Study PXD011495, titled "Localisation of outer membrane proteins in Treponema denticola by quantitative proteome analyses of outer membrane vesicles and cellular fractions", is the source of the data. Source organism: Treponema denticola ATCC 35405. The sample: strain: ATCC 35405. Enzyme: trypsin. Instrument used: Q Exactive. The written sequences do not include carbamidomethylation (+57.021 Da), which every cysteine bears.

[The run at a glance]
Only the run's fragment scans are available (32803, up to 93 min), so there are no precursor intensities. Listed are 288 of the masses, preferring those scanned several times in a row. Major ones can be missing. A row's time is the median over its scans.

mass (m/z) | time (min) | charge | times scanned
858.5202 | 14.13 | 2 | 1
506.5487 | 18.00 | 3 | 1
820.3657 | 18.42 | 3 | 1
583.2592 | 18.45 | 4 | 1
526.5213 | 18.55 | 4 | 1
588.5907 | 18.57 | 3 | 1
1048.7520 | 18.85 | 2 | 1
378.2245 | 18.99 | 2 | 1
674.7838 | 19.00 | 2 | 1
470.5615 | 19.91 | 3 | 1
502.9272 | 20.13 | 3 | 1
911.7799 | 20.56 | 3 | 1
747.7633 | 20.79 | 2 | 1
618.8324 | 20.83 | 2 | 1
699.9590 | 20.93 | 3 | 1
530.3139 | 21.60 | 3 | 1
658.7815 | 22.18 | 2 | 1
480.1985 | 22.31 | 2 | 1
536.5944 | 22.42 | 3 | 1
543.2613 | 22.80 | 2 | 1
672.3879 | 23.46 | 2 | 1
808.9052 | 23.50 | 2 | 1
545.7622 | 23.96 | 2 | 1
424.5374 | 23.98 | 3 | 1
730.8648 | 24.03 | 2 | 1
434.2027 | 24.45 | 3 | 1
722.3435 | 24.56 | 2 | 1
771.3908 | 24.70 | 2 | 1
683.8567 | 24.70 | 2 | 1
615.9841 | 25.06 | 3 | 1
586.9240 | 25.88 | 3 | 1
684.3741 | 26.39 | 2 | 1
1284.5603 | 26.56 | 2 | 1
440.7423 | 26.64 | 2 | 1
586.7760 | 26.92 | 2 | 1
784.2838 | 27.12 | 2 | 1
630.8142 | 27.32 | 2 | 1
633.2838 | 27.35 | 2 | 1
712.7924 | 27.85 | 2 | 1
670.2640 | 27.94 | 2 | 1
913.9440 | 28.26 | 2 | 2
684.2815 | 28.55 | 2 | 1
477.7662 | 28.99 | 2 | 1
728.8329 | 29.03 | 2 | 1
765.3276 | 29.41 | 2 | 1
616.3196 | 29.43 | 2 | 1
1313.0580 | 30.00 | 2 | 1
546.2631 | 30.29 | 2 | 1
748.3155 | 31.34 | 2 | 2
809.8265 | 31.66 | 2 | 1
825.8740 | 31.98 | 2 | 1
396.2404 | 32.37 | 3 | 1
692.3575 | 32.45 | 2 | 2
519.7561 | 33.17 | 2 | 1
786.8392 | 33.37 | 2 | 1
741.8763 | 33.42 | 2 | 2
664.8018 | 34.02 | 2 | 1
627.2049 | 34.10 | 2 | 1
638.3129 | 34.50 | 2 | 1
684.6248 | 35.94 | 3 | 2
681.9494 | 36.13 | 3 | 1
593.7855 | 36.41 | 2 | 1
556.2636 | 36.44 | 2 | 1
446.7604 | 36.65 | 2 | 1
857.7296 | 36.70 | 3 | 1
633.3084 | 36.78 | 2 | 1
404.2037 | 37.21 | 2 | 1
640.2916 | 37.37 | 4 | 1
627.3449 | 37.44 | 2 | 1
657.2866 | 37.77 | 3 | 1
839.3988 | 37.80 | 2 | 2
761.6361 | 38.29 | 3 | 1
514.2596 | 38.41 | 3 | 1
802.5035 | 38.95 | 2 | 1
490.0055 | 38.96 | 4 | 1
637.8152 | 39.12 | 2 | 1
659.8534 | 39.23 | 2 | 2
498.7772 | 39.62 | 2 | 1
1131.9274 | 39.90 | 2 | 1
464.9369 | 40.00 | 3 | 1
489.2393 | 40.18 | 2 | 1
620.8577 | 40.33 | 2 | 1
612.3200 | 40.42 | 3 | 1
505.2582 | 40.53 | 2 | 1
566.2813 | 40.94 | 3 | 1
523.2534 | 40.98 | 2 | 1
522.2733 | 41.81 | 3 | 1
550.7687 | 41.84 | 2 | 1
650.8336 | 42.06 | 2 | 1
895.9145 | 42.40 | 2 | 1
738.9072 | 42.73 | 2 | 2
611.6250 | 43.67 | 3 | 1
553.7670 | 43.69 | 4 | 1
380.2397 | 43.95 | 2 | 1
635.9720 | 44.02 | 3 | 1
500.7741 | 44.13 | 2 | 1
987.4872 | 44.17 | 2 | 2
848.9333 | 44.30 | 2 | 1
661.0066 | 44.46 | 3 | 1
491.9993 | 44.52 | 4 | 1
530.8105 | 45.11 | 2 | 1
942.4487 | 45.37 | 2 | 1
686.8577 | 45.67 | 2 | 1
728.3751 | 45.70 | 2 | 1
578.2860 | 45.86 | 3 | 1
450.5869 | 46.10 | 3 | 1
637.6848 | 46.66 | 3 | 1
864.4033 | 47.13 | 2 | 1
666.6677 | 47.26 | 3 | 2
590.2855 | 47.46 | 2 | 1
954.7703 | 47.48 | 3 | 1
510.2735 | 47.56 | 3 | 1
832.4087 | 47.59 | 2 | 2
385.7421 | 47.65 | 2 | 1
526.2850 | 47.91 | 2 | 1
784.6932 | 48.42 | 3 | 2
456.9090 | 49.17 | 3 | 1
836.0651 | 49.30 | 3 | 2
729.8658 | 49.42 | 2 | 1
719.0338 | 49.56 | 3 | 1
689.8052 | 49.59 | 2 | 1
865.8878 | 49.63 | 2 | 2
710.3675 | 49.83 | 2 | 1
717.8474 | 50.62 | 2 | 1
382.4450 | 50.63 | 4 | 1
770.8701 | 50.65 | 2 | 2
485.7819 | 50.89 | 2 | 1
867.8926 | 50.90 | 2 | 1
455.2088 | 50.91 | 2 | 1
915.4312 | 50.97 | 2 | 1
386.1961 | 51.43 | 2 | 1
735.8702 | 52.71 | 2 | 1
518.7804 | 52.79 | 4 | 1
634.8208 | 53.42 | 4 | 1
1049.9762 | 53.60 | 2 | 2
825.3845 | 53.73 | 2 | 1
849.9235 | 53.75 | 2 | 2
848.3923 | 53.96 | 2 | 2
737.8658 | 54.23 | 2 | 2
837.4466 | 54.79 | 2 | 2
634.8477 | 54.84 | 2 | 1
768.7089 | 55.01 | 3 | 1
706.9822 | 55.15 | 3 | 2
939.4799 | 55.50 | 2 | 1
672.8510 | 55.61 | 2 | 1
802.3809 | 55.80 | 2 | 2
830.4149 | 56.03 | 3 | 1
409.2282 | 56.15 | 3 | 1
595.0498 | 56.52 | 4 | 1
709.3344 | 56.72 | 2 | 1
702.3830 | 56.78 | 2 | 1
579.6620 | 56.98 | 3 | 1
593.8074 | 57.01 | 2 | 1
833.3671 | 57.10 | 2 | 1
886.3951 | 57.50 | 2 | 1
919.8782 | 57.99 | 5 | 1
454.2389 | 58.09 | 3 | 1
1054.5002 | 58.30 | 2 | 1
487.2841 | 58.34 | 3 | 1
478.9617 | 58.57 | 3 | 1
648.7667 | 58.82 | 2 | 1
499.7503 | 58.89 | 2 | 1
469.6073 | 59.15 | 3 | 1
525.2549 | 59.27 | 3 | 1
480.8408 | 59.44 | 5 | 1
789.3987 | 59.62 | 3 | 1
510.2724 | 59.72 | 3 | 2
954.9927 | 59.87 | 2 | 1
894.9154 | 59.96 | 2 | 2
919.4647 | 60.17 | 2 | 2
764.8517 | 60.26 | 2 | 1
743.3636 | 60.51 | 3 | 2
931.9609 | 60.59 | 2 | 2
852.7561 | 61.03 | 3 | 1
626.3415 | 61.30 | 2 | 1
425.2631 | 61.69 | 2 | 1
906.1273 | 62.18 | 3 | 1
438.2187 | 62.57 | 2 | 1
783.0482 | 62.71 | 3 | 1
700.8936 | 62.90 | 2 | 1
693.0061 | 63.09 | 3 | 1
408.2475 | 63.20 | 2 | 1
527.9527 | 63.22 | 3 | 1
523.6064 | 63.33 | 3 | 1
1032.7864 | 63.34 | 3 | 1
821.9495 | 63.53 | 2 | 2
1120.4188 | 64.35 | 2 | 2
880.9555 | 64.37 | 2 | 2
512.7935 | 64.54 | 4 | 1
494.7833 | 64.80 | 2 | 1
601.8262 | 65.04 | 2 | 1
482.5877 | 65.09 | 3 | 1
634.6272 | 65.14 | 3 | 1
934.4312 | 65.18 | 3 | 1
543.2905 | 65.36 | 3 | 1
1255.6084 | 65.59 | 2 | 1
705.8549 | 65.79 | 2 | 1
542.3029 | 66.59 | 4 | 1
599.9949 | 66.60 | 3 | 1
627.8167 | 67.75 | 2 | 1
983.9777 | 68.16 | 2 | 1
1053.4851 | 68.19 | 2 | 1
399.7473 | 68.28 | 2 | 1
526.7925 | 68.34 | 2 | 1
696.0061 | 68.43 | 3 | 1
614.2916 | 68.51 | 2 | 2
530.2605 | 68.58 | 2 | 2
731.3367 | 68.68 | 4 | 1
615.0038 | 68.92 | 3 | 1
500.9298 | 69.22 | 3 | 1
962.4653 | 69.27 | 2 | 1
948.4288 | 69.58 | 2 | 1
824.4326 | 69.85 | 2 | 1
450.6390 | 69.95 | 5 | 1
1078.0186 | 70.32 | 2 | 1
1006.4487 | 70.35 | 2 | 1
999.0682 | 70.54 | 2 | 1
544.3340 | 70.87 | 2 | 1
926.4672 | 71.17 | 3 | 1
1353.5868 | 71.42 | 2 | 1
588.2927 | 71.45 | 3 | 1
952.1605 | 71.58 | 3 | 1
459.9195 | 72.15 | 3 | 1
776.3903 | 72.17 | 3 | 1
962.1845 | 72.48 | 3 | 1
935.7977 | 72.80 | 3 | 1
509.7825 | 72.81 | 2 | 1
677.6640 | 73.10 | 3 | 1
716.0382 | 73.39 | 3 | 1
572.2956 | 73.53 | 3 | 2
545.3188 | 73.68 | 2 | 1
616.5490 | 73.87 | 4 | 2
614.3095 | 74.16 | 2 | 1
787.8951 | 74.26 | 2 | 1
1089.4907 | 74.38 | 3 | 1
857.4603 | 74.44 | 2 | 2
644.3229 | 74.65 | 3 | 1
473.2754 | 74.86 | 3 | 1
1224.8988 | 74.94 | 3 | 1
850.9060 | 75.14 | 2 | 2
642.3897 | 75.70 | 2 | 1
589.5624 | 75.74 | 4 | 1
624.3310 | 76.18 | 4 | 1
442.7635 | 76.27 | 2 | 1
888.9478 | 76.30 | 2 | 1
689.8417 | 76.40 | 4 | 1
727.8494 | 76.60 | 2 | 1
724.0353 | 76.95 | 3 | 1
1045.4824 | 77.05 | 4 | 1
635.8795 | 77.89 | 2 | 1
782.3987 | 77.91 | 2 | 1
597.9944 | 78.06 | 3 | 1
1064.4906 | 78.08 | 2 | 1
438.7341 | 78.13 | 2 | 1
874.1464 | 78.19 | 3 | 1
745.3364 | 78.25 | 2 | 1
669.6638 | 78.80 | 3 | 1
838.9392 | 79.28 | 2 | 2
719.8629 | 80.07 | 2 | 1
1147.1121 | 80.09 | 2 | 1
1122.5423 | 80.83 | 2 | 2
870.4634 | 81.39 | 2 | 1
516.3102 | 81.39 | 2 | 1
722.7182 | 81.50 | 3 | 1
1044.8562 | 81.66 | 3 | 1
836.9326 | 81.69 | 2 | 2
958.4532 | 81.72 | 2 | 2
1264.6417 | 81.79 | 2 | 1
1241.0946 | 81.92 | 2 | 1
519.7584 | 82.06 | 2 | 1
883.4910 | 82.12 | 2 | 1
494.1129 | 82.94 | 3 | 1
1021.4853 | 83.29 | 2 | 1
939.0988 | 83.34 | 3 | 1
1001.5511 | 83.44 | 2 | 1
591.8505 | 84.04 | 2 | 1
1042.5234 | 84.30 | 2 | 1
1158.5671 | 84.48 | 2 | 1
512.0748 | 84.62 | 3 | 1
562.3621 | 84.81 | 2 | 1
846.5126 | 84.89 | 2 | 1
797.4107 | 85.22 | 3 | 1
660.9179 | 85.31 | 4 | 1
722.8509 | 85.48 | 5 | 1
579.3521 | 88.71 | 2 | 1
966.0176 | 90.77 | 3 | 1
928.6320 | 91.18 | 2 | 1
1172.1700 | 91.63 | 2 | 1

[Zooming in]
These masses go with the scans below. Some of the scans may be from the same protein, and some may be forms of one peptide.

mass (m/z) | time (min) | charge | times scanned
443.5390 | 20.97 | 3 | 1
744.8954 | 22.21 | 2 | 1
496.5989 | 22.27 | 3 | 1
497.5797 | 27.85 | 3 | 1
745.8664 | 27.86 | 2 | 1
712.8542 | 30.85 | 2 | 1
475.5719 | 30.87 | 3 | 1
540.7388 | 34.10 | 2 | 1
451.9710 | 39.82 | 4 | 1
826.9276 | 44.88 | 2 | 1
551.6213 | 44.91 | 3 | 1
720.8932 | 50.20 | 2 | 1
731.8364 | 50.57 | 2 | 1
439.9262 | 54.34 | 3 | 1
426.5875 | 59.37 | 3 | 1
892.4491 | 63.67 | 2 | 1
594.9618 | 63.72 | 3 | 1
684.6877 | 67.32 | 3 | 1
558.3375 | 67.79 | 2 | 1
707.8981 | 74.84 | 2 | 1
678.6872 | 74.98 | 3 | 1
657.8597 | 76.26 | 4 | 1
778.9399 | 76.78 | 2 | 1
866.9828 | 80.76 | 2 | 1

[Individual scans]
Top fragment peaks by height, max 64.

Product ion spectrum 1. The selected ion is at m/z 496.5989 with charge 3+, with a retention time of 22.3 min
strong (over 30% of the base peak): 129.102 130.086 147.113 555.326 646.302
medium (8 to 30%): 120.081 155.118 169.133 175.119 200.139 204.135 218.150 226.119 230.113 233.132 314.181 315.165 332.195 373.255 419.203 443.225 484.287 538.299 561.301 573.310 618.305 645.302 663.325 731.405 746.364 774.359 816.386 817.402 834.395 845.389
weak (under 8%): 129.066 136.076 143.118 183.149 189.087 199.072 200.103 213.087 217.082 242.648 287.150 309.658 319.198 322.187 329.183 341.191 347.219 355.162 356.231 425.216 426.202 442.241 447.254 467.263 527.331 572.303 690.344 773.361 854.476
Annotation:
147.113: y1
204.135: y2
332.195: y3
561.301: y5
690.344: y6
834.395: y8
356.231: b3
484.287: b4
242.648: b4^2
555.326: b5
129.102: y1-18
130.086: y1-17
314.181: y3-18
315.165: y3-17
442.241: y4-18
443.225: y4-17
816.386: y8-18
226.119: b2-17
467.263: b4-17
538.299: b5-17
527.331: a5
Rank 1: KNIQAVGSETQQGK
Conf.: high
From: DUF4139 domain-containing protein (TDE_2671, Q73JA4)

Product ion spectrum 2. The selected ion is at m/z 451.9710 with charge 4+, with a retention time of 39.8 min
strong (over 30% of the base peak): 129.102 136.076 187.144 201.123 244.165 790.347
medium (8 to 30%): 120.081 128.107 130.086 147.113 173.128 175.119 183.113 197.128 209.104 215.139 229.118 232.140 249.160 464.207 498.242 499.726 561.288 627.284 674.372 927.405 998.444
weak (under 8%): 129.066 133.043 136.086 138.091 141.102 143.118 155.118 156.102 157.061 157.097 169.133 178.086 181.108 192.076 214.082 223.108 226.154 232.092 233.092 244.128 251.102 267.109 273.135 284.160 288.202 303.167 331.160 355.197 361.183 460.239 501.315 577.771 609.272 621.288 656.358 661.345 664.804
Annotation:
175.119: y1
232.140: y2
361.183: y3
498.242: y4
627.284: y5
790.347: y6
927.405: y7
464.207: y7^2
998.444: y8
499.726: y8^2
577.771: y10^2
621.288: y11^2
664.804: y12^2
201.123: b2
609.272: y5-18
183.113: b2-18
173.128: a2
129.102: int GV-28
157.097: int GV
181.108: int AH-28
187.144: int TL-28
197.128: int TL-18
209.104: int AH
214.082: int SSG-18
215.139: int TL
223.108: int YS-28
232.092: int SSG
233.092: int YS-18
244.128: int SGV
251.102: int YS
267.109: int EH
331.160: int SSGV
136.076: Imm-Y
Rank 1: VTLYSSGVAHYEHEGR
Conf.: high
From: DUF4139 domain-containing protein (TDE_2671, Q73JA4)

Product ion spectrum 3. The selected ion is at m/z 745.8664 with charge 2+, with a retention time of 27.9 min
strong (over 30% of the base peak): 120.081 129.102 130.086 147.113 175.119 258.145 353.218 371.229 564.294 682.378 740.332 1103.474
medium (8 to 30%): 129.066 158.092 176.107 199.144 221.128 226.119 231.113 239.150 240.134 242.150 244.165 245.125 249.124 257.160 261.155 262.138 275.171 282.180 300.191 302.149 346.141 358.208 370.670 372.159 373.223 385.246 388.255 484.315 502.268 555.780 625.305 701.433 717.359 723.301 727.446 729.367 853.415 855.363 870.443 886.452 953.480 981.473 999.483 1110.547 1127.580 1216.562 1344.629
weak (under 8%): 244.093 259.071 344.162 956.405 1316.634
Annotation:
147.113: y1
275.171: y2
388.255: y3
1127.580: y9
564.294: y9^2
249.124: b2
1103.474: b9
1216.562: b10
1344.629: b11
129.102: y1-18
130.086: y1-17
257.160: y2-18
258.145: y2-17
371.229: y3-17
1110.547: y9-17
555.780: y9-17^2
231.113: b2-18
346.141: b3-18
221.128: a2
625.305: int PQRNE
740.332: int PQRNED
120.081: Imm-F
Rank 1: FTDPQRNEDLQK
Conf.: fairly high
From: DUF4139 domain-containing protein (TDE_2671, Q73JA4)

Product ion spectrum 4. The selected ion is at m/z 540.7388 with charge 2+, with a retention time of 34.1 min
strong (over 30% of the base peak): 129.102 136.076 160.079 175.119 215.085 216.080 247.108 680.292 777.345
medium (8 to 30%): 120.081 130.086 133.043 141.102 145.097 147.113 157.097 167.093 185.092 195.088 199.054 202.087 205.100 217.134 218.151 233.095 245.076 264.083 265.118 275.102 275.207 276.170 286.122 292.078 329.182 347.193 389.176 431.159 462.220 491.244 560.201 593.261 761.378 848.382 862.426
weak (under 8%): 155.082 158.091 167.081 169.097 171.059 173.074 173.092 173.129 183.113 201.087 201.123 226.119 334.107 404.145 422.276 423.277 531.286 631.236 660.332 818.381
Annotation:
147.113: y1
218.151: y2
347.193: y3
462.220: y4
593.261: y5
680.292: y6
777.345: y7
389.176: y7^2
848.382: y8
233.095: b2
129.102: y1-18
130.086: y1-17
201.123: y2-17
329.182: y3-18
215.085: b2-18
286.122: b3-18
205.100: a2
334.107: int SMD
431.159: int PSMD
560.201: int PSMDE
631.236: int PSMDEA
Rank 1: MTAPSMDEAK
Conf.: high
From: DUF4139 domain-containing protein (TDE_2671, Q73JA4)
Likely co-fragmented peptide: CMVTAGHTTEQLDR [z=3] - y1 175.119, b2 292.078, y4 531.286, y5 660.332, y6 761.378, y7 862.426

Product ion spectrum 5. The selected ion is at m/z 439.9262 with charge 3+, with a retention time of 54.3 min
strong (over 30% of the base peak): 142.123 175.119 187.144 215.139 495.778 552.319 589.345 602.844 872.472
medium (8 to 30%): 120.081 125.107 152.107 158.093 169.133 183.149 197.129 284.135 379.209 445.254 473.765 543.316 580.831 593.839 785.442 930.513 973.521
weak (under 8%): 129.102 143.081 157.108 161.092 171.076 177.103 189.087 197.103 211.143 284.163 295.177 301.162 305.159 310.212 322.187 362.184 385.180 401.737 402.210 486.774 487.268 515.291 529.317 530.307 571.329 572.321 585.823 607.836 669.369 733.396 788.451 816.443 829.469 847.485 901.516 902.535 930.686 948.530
Annotation:
175.119: y1
322.187: y2
379.209: y3
589.345: y5
295.177: y5^2
401.737: y7^2
445.254: y8^2
495.778: y9^2
552.319: y10^2
602.844: y11^2
215.139: b2
157.108: y1-18
158.093: y1-17
305.159: y2-17
362.184: y3-17
785.442: y7-17
872.472: y8-17
973.521: y9-17
486.774: y9-18^2
487.268: y9-17^2
543.316: y10-18^2
593.839: y11-18^2
197.129: b2-18
310.212: b3-18
187.144: a2
161.092: int TS-28
171.076: int TS-18
183.149: int PI-28
189.087: int TS
211.143: int PI
301.162: int SGR
402.210: int TSGR
120.081: Imm-F
Rank 1: LTLTSGRPIGFR
Conf.: high
From: DUF4139 domain-containing protein (TDE_2671, Q73JA4)

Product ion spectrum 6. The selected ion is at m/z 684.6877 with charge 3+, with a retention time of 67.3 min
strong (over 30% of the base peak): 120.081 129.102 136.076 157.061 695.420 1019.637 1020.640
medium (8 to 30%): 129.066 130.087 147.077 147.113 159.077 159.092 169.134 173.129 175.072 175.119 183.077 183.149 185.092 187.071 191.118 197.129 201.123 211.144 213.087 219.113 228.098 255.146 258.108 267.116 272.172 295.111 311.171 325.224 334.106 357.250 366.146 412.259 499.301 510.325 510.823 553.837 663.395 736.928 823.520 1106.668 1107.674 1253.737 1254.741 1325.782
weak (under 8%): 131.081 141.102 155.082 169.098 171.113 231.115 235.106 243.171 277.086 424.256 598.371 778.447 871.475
Annotation:
175.119: y1
272.172: y2
499.301: y4
598.371: y5
695.420: y6
823.520: y7
412.259: y7^2
1019.637: y9
510.325: y9^2
1106.668: y10
553.837: y10^2
1253.737: y11
175.072: b2
255.146: y2-17
157.061: b2-18
228.098: b3-18
147.077: a2
258.108: int AGE
311.171: int PVN
325.224: int PVK
334.106: int GEM[Oxidation]
366.146: int M[Oxidation]FA
424.256: int PVNL
120.081: Imm-F
510.823: y9^2 M+1
1020.640: y9 M+1
1107.674: y10 M+1
1254.741: y11 M+1
Rank 1: SSAGEM[Oxidation]FAFSPVKPVNLPR at M+2
Conf.: high
From: DUF4139 domain-containing protein (TDE_2671, Q73JA4)

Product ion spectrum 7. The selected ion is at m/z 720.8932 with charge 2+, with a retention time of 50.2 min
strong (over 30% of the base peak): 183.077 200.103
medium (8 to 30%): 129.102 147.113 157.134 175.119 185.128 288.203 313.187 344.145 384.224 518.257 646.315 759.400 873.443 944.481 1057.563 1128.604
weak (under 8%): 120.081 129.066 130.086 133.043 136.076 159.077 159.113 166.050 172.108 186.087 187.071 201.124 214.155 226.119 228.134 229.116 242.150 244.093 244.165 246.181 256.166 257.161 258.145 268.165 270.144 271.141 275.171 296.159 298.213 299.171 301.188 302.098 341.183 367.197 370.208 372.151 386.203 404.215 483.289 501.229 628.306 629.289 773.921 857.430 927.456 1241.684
Annotation:
147.113: y1
275.171: y2
404.215: y3
518.257: y4
646.315: y5
759.400: y6
873.443: y7
944.481: y8
1057.563: y9
1128.604: y10
1241.684: y11
200.103: b2
313.187: b3
384.224: b4
129.102: y1-18
130.086: y1-17
257.161: y2-18
258.145: y2-17
386.203: y3-18
501.229: y4-17
628.306: y5-18
629.289: y5-17
927.456: y8-17
183.077: b2-17
296.159: b3-17
367.197: b4-17
172.108: a2
157.134: int IA-28
185.128: int IA
186.087: int AN
214.155: int QI-28
228.134: int NL
242.150: int QI
244.093: int NE
256.166: int ALA
298.213: int IAL
299.171: int LAN
370.208: int ALAN
372.151: int QNE
Rank 1: AQIALANLQNEQK
Conf.: high
From: DUF4139 domain-containing protein (TDE_2671, Q73JA4)

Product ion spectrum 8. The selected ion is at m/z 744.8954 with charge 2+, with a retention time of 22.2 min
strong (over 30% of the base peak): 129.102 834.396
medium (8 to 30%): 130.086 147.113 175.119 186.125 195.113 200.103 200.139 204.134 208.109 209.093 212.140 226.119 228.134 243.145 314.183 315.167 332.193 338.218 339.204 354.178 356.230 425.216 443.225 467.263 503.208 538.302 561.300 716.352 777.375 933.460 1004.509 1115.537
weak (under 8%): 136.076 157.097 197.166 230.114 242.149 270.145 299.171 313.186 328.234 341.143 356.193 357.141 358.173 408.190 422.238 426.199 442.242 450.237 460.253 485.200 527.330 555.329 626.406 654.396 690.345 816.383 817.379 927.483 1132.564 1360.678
Annotation:
147.113: y1
204.134: y2
332.193: y3
460.253: y4
561.300: y5
690.345: y6
777.375: y7
834.396: y8
933.460: y9
1004.509: y10
1132.564: y11
243.145: b2
356.230: b3
555.329: b5
654.396: b6
927.483: b9
129.102: y1-18
130.086: y1-17
186.125: y2-18
314.183: y3-18
315.167: y3-17
442.242: y4-18
443.225: y4-17
816.383: y8-18
817.379: y8-17
1115.537: y11-17
226.119: b2-17
338.218: b3-18
339.204: b3-17
467.263: b4-17
538.302: b5-17
328.234: a3
527.330: a5
157.097: int VG
200.103: int QA
200.139: int NI-28
228.134: int NI
230.114: int TQ
242.149: int IQ
299.171: int QAV
313.186: int IQA
356.193: int NIQ
358.173: int TQQ
Rank 1: KNIQAVGSETQQGK at M+1
Conf.: high
From: DUF4139 domain-containing protein (TDE_2671, Q73JA4)

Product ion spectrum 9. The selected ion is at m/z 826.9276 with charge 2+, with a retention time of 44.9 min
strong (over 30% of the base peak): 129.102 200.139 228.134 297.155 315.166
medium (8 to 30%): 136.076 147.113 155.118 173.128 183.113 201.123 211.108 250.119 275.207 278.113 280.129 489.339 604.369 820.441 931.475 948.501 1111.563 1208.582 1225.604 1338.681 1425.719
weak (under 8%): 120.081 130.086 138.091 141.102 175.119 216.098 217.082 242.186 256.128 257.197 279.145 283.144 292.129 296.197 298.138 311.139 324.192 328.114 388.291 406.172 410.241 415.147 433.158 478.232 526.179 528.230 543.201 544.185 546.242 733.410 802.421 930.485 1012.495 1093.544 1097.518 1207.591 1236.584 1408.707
Annotation:
147.113: y1
275.207: y2
388.291: y3
489.339: y4
604.369: y5
733.410: y6
820.441: y7
948.501: y8
1111.563: y9
1225.604: y10
1338.681: y11
1425.719: y12
228.134: b2
315.166: b3
129.102: y1-18
130.086: y1-17
257.197: y2-18
930.485: y8-18
931.475: y8-17
1093.544: y9-18
1207.591: y10-18
1208.582: y10-17
1408.707: y12-17
211.108: b2-17
297.155: b3-18
298.138: b3-17
410.241: b4-18
200.139: a2
173.128: int LS-28
183.113: int LS-18
201.123: int LS
216.098: int QS
217.082: int SE
242.186: int LK
250.119: int NY-28
278.113: int NY
292.129: int YQ
406.172: int NYQ
433.158: int SEDT
478.232: int SINY
136.076: Imm-Y
Rank 1: NLSINYQSEDTLKK
Conf.: high
From: DUF4139 domain-containing protein (TDE_2671, Q73JA4)

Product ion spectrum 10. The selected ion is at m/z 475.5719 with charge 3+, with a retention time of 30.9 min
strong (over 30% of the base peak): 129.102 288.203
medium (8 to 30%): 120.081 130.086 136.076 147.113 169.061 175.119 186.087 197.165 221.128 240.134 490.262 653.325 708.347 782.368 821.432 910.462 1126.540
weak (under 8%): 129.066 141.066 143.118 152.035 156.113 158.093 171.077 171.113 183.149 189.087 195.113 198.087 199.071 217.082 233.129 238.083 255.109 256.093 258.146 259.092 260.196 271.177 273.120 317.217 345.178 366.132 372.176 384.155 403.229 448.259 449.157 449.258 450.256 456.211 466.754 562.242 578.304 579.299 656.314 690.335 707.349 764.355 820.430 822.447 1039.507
Annotation:
175.119: y1
288.203: y2
403.229: y3
490.262: y4
653.325: y5
782.368: y6
910.462: y7
1039.507: y8
1126.540: y9
656.314: y11^2
171.113: b2
158.093: y1-17
764.355: y6-18
143.118: a2
271.177: a3
255.109: int GQS-18
273.120: int GQS
345.178: int SEK
366.132: int YSD
136.076: Imm-Y
Rank 1: IGQSEKEYSDLR
Conf.: high
From: DUF4139 domain-containing protein (TDE_2671, Q73JA4)

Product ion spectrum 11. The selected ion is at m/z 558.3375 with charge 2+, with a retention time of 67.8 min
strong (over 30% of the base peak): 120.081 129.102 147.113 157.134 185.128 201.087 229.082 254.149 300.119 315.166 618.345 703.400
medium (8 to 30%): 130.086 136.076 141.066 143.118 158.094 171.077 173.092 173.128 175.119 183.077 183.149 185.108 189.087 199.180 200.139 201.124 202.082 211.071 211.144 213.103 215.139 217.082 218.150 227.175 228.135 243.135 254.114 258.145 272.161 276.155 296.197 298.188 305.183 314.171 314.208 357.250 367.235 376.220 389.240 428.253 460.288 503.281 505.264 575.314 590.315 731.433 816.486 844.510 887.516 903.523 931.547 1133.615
Annotation:
147.113: y1
218.150: y2
305.183: y3
376.220: y4
505.264: y5
618.345: y6
731.433: y7
844.510: y8
931.547: y9
185.128: b2
272.161: b3
129.102: y1-18
130.086: y1-17
200.139: y2-18
201.124: y2-17
254.149: b3-18
367.235: b4-18
157.134: a2
296.197: int LSL-18
314.171: int LEA
314.208: int LSL
Rank 1: ALSLILEASAK
Conf.: high
From: DUF4139 domain-containing protein (TDE_2671, Q73JA4)
Likely co-fragmented peptide: SELPLTESLKDTIAR [z=3] - y1 175.119, b2 217.082, y4 460.288, y5 575.314, y8 903.523, y10 1133.615

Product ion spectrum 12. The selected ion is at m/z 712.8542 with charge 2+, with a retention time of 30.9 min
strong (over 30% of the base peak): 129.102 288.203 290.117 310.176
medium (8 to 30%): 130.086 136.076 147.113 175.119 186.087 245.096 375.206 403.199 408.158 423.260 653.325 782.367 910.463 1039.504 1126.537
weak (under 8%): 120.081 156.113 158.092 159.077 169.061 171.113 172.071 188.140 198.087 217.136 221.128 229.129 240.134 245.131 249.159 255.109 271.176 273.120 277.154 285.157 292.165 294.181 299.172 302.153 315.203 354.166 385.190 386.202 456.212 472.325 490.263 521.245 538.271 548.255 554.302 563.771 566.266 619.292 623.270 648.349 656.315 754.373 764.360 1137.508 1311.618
Same neutral mass as scan 10, at another charge and at about the same time. The peaks in common include scan 10's y2, y4, y5, y6, y7, y8, y9 and y11^2.
Annotation:
175.119: y1
288.203: y2
490.263: y4
653.325: y5
782.367: y6
910.463: y7
1039.504: y8
1126.537: y9
563.771: y9^2
1311.618: y11
656.315: y11^2
171.113: b2
299.172: b3
386.202: b4
1137.508: b10
158.092: y1-17
764.360: y6-18
619.292: y10-17^2
754.373: b7-18
271.176: a3
186.087: int GQ
255.109: int GQS-18
273.120: int GQS
136.076: Imm-Y
Rank 1: IGQSEKEYSDLR
Conf.: high
From: DUF4139 domain-containing protein (TDE_2671, Q73JA4)

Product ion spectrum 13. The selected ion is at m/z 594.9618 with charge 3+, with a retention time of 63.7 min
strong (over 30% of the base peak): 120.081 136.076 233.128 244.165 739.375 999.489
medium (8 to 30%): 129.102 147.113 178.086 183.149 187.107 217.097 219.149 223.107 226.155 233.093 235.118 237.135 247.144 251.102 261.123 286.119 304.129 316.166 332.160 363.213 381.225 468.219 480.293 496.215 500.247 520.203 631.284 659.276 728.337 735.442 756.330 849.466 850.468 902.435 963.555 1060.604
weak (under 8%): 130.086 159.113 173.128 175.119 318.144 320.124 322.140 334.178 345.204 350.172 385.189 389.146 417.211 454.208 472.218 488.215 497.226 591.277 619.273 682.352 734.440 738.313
Annotation:
147.113: y1
244.165: y2
381.225: y3
480.293: y4
682.352: y6
739.375: y7
902.435: y8
999.489: y9
500.247: y9^2
251.102: b2
350.172: b3
129.102: y1-18
130.086: y1-17
226.155: y2-18
363.213: y3-18
233.093: b2-18
332.160: b3-18
223.107: a2
159.113: int SV-28
187.107: int SV
219.149: int VF-28
233.128: int PY-28
235.118: int HP
237.135: int VH
247.144: int VF
261.123: int PY
304.129: int FSS-18
316.166: int SVF-18
318.144: int PYG
322.140: int FSS
334.178: int SVF
520.203: int PYGSD
619.273: int PYGSDV
120.081: Imm-F
136.076: Imm-Y
Rank 1: YSVFSSIPYGSDVHPK
Conf.: high
From: DUF4139 domain-containing protein (TDE_2671, Q73JA4)

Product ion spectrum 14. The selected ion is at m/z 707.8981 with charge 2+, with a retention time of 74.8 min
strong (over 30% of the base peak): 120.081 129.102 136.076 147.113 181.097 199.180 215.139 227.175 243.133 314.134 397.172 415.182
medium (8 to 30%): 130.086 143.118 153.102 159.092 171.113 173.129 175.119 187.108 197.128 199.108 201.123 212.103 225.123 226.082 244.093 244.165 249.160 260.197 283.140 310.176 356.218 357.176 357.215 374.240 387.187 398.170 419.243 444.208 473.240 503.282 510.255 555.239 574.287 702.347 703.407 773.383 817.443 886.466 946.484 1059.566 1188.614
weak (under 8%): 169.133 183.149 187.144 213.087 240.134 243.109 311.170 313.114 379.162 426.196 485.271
Annotation:
147.113: y1
260.197: y2
374.240: y3
503.282: y4
817.443: y7
946.484: y8
1059.566: y9
1188.614: y10
227.175: b2
356.218: b3
129.102: y1-18
130.086: y1-17
357.215: y3-17
485.271: y4-18
199.180: a2
357.176: int IEN
444.208: int IENS
Rank 1: LLEIENSLENLK
Conf.: fairly high
From: DUF4139 domain-containing protein (TDE_2671, Q73JA4)

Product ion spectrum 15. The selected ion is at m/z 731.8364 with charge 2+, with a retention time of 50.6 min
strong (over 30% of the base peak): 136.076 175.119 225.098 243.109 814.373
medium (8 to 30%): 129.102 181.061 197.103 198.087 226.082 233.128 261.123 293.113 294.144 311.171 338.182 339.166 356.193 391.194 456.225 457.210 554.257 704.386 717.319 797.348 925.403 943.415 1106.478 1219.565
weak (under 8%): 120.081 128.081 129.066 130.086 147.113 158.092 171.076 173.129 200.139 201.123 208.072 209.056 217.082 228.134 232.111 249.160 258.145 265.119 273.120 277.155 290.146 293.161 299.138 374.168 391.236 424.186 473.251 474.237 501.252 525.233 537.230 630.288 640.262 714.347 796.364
Annotation:
175.119: y1
290.146: y2
391.194: y3
554.257: y4
717.319: y5
814.373: y6
943.415: y7
1106.478: y8
1219.565: y9
243.109: b2
356.193: b3
158.092: y1-17
273.120: y2-17
374.168: y3-17
537.230: y4-17
796.364: y6-18
797.348: y6-17
925.403: y7-18
225.098: b2-18
226.082: b2-17
338.182: b3-18
339.166: b3-17
630.288: b5-18
200.139: int NL-28
217.082: int TD
228.134: int NL
233.128: int PY-28
249.160: int LY-28
261.123: int PY
265.119: int YT
277.155: int LY
293.113: int YE
424.186: int PYY
525.233: int PYYT
640.262: int PYYTD
136.076: Imm-Y
Rank 1: QNLYEPYYTDR at M+1
Conf.: high
From: DUF4139 domain-containing protein (TDE_2671, Q73JA4)

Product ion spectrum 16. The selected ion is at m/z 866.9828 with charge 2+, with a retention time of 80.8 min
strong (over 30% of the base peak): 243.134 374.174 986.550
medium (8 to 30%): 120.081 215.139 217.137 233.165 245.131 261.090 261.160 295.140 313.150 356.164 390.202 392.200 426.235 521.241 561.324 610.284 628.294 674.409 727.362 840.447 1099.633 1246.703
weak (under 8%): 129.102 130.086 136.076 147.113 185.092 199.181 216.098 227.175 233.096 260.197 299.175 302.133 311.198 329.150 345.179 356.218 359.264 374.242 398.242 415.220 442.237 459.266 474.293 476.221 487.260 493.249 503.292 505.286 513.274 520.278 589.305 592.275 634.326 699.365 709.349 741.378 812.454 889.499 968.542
Annotation:
147.113: y1
260.197: y2
359.264: y3
474.293: y4
561.324: y5
674.409: y6
889.499: y8
986.550: y9
1099.633: y10
1246.703: y11
243.134: b2
374.174: b3
487.260: b4
634.326: b5
129.102: y1-18
130.086: y1-17
968.542: y9-18
356.164: b3-18
215.139: a2
459.266: a4
185.092: int PS
216.098: int SQ
217.137: int ML-28
233.096: int EM-28
233.165: int LF-28
245.131: int ML
261.090: int EM
261.160: int LF
295.140: int PSQ-18
302.133: int SDV
313.150: int PSQ
374.242: int LFL
392.200: int MLF
415.220: int ISDV
426.235: int LPSQ
505.286: int MLFL
521.241: int EMLF
628.294: int PSQISD
120.081: Imm-F
Rank 1: IEMLFLPSQISDVLK
Conf.: high
From: DUF4139 domain-containing protein (TDE_2671, Q73JA4)

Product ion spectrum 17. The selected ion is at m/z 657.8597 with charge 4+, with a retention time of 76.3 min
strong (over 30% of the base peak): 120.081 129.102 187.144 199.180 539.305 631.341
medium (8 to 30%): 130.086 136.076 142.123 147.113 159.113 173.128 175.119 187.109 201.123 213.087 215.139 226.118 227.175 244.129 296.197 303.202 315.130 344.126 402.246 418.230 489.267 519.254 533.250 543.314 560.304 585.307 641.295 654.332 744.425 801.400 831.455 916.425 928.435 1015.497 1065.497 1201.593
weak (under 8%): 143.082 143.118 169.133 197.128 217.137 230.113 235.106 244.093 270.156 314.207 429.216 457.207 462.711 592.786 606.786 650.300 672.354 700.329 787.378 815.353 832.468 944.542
Annotation:
147.113: y1
303.202: y3
418.230: y4
489.267: y5
560.304: y6
631.341: y7
744.425: y8
831.455: y9
944.542: y10
227.175: b2
314.207: b3
129.102: y1-18
130.086: y1-17
296.197: b3-18
199.180: a2
244.093: int ADG
315.130: int AADG
344.126: int PDM
Rank 1: ILSVDKIEDSKPDMILSIAAADGVK
Conf.: high
From: DUF4139 domain-containing protein (TDE_2671, Q73JA4)

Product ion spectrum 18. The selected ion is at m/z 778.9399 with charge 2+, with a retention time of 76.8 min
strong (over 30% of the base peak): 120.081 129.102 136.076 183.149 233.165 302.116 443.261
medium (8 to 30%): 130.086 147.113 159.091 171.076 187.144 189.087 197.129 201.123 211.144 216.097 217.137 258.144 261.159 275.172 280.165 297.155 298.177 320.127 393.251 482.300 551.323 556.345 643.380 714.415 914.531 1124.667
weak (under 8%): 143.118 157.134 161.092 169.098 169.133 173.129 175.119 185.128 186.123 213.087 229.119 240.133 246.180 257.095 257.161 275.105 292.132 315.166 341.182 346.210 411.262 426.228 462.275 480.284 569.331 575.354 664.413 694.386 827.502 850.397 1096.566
Annotation:
147.113: y1
275.172: y2
346.210: y3
443.261: y4
556.345: y5
643.380: y6
714.415: y7
827.502: y8
914.531: y9
1124.667: y11
189.087: b2
320.127: b3
129.102: y1-18
130.086: y1-17
257.161: y2-18
258.144: y2-17
171.076: b2-18
302.116: b3-18
161.092: a2
292.132: a3
157.134: int LA-28
169.098: int PA
173.129: int LS-28
183.149: int IP-28
185.128: int LA
201.123: int LS
211.144: int IP
280.165: int PLS-18
297.155: int PAQ
298.177: int PLS
411.262: int IPLS
482.300: int PLSLA
569.331: int PLSLAS
Rank 1: STMIPLSLASLPAQK
Conf.: high
From: DUF4139 domain-containing protein (TDE_2671, Q73JA4)

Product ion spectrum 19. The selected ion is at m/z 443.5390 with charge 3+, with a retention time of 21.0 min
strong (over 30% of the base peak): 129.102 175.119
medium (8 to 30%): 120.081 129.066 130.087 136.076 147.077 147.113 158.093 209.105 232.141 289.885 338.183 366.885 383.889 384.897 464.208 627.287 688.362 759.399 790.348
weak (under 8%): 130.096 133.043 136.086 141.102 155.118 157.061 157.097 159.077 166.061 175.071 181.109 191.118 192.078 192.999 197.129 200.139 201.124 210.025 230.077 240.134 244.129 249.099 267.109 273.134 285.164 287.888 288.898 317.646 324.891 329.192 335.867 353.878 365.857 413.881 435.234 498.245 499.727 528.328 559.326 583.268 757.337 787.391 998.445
Relative to scan 2, this peptide measures about 476.26 Da lighter. Recurring here: that scan's y1, y2, y4, y5, y6, y7^2, y8 and y8^2.
Annotation:
175.119: y1
232.141: y2
498.245: y4
627.287: y5
790.348: y6
464.208: y7^2
998.445: y8
499.727: y8^2
175.071: b2
158.093: y1-17
157.061: b2-18
147.077: a2
244.129: int SGV
136.076: Imm-Y
Rank 1: SSGVAHYEHEGR
Conf.: high
From: DUF4139 domain-containing protein (TDE_2671, Q73JA4)

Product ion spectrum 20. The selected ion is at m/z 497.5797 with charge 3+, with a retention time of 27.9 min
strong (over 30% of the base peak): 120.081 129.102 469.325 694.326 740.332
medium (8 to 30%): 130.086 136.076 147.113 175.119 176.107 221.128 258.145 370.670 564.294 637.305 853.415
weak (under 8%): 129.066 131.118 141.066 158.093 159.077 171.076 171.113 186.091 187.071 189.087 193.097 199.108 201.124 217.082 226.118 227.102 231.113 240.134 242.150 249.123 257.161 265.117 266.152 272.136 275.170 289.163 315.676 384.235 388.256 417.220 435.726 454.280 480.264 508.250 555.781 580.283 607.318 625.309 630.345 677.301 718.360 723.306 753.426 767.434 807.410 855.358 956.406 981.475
The same neutral mass as scan 3, in a different charge state and at about the same time. The peaks in common include scan 3's b2, y1, y2, y3 and y9^2.
Annotation:
147.113: y1
275.170: y2
388.256: y3
564.294: y9^2
249.123: b2
129.102: y1-18
130.086: y1-17
257.161: y2-18
258.145: y2-17
555.781: y9-17^2
231.113: b2-18
221.128: a2
625.309: int PQRNE
740.332: int PQRNED
120.081: Imm-F
Rank 1: FTDPQRNEDLQK
Conf.: fairly high
From: DUF4139 domain-containing protein (TDE_2671, Q73JA4)

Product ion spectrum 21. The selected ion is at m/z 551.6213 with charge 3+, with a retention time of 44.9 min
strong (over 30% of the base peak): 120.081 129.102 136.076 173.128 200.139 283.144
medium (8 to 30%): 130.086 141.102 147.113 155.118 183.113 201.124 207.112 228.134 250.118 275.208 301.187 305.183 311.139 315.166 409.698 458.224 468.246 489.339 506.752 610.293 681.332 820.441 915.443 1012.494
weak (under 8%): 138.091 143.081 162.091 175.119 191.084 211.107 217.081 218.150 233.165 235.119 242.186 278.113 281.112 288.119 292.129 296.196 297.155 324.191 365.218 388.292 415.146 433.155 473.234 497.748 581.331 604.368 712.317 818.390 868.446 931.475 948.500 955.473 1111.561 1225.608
The same neutral mass as scan 9, at another charge and at about the same time. Recurring here: scan 9's y2, y3, y4, y5, y7, y8, y9 and y10.
Annotation:
147.113: y1
275.208: y2
388.292: y3
489.339: y4
604.368: y5
820.441: y7
948.500: y8
1111.561: y9
1225.608: y10
228.134: b2
315.166: b3
129.102: y1-18
130.086: y1-17
931.475: y8-17
211.107: b2-17
297.155: b3-18
200.139: a2
433.155: int SEDT
136.076: Imm-Y
Rank 1: NLSINYQSEDTLKK
Conf.: high
From: DUF4139 domain-containing protein (TDE_2671, Q73JA4)
Likely co-fragmented peptide: YFISMPPHAHGDGPK [z=3] - y3 301.187, b2 311.139, y5 473.234, y6 610.293, y7 681.332, y8 818.390, y9 915.443, y10 1012.494

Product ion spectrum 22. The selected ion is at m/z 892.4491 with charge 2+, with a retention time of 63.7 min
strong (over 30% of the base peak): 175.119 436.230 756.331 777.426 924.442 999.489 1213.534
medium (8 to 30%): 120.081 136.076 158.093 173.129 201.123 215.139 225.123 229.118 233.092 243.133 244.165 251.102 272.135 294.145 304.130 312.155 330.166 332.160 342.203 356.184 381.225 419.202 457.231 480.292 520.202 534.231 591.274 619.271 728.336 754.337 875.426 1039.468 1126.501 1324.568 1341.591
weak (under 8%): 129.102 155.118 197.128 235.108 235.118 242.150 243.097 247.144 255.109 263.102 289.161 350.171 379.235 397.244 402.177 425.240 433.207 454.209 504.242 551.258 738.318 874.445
Annotation:
244.165: y2
381.225: y3
480.292: y4
999.489: y9
251.102: b2
350.171: b3
129.102: y1-18
233.092: b2-18
332.160: b3-18
120.081: Imm-F
136.076: Imm-Y
Rank 1: YSVFSSIPYGSDVHPK at M+1
Conf.: fairly high
From: DUF4139 domain-containing protein (TDE_2671, Q73JA4)

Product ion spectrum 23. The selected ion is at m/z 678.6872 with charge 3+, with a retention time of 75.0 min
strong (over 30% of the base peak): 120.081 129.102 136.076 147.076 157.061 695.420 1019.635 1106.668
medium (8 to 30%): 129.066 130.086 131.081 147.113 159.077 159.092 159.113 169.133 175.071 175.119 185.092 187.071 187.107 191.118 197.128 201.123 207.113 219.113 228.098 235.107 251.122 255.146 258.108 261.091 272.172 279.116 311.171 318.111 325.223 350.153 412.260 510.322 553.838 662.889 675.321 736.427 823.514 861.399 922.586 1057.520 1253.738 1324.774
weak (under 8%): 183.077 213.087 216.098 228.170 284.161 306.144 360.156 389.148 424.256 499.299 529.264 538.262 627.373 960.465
Annotation:
175.119: y1
272.172: y2
499.299: y4
695.420: y6
823.514: y7
412.260: y7^2
922.586: y8
1019.635: y9
510.322: y9^2
1106.668: y10
553.838: y10^2
1253.738: y11
627.373: y11^2
1324.774: y12
662.889: y12^2
736.427: y13^2
175.071: b2
255.146: y2-17
157.061: b2-18
228.098: b3-18
147.076: a2
129.066: int AG
131.081: int SA-28
159.077: int SA
169.133: int PV-28
185.092: int SP
187.071: int GE
191.118: int FA-28
197.128: int PV
207.113: int FS-28
216.098: int SAG
219.113: int FA
228.170: int VK
235.107: int FS
251.122: int MF-28
258.108: int AGE
261.091: int EM
279.116: int MF
284.161: int SPV
306.144: int AFS
311.171: int PVN
318.111: int GEM
325.223: int PVK
350.153: int MFA
389.148: int AGEM
424.256: int PVNL
120.081: Imm-F
Rank 1: SSAGEMFAFSPVKPVNLPR
Conf.: high
From: DUF4139 domain-containing protein (TDE_2671, Q73JA4)

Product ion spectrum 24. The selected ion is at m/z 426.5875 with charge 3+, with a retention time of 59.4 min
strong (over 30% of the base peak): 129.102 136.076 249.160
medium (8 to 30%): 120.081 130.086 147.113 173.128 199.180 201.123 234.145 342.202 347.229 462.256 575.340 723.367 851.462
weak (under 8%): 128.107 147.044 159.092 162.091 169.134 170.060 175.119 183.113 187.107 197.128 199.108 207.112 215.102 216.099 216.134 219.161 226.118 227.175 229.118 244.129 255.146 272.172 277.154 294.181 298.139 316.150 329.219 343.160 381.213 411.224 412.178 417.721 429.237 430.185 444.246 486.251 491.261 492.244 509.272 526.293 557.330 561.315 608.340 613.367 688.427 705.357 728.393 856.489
Annotation:
147.113: y1
294.181: y2
381.213: y3
509.272: y4
608.340: y5
723.367: y6
851.462: y7
526.293: y9^2
227.175: b2
129.102: y1-18
130.086: y1-17
277.154: y2-17
491.261: y4-18
492.244: y4-17
705.357: y6-18
417.721: y7-17^2
199.180: a2
329.219: int SLK
343.160: int DVQ
444.246: int SLKD
120.081: Imm-F
Rank 1: IISLKDVQSFK
Conf.: high
From: DUF4139 domain-containing protein (TDE_2671, Q73JA4)

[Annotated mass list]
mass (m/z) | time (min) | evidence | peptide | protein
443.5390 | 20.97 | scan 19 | SSGVAHYEHEGR | DUF4139 domain-containing protein (Q73JA4)
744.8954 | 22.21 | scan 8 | KNIQAVGSETQQGK at M+1 | DUF4139 domain-containing protein (Q73JA4)
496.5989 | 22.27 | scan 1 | KNIQAVGSETQQGK | DUF4139 domain-containing protein (Q73JA4)
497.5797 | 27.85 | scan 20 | FTDPQRNEDLQK | DUF4139 domain-containing protein (Q73JA4)
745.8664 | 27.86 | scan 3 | FTDPQRNEDLQK | DUF4139 domain-containing protein (Q73JA4)
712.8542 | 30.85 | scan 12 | IGQSEKEYSDLR | DUF4139 domain-containing protein (Q73JA4)
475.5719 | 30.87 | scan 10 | IGQSEKEYSDLR | DUF4139 domain-containing protein (Q73JA4)
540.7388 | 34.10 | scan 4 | MTAPSMDEAK | DUF4139 domain-containing protein (Q73JA4)
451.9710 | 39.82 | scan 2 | VTLYSSGVAHYEHEGR | DUF4139 domain-containing protein (Q73JA4)
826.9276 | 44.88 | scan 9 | NLSINYQSEDTLKK | DUF4139 domain-containing protein (Q73JA4)
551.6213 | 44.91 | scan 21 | NLSINYQSEDTLKK | DUF4139 domain-containing protein (Q73JA4)
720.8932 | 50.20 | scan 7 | AQIALANLQNEQK | DUF4139 domain-containing protein (Q73JA4)
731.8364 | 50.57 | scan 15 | QNLYEPYYTDR at M+1 | DUF4139 domain-containing protein (Q73JA4)
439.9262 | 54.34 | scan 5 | LTLTSGRPIGFR | DUF4139 domain-containing protein (Q73JA4)
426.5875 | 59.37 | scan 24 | IISLKDVQSFK | DUF4139 domain-containing protein (Q73JA4)
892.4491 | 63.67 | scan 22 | YSVFSSIPYGSDVHPK at M+1 | DUF4139 domain-containing protein (Q73JA4)
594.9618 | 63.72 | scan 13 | YSVFSSIPYGSDVHPK | DUF4139 domain-containing protein (Q73JA4)
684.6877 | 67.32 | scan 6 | SSAGEM[Oxidation]FAFSPVKPVNLPR at M+2 | DUF4139 domain-containing protein (Q73JA4)
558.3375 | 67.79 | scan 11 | ALSLILEASAK | DUF4139 domain-containing protein (Q73JA4)
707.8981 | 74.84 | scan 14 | LLEIENSLENLK | DUF4139 domain-containing protein (Q73JA4)
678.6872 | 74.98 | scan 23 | SSAGEMFAFSPVKPVNLPR | DUF4139 domain-containing protein (Q73JA4)
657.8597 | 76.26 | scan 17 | ILSVDKIEDSKPDMILSIAAADGVK | DUF4139 domain-containing protein (Q73JA4)
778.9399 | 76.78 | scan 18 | STMIPLSLASLPAQK | DUF4139 domain-containing protein (Q73JA4)
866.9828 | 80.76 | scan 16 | IEMLFLPSQISDVLK | DUF4139 domain-containing protein (Q73JA4)

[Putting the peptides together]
- Scans 1, 2, 3, 4, 5, 6, 7, 8, 9, 10, 11, 12, 13, 14, 15, 16, 17, 18, 19, 20, 21, 22, 23 and 24: 18 peptides of DUF4139 domain-containing protein (TDE_2671, Q73JA4). These scans cover residues 24-39, 46-60, 71-84, 123-181, 243-265, 307-316, 329-347, 350-380, 569-581, 592-605, 611-622 and 625-636 of its 649 residues.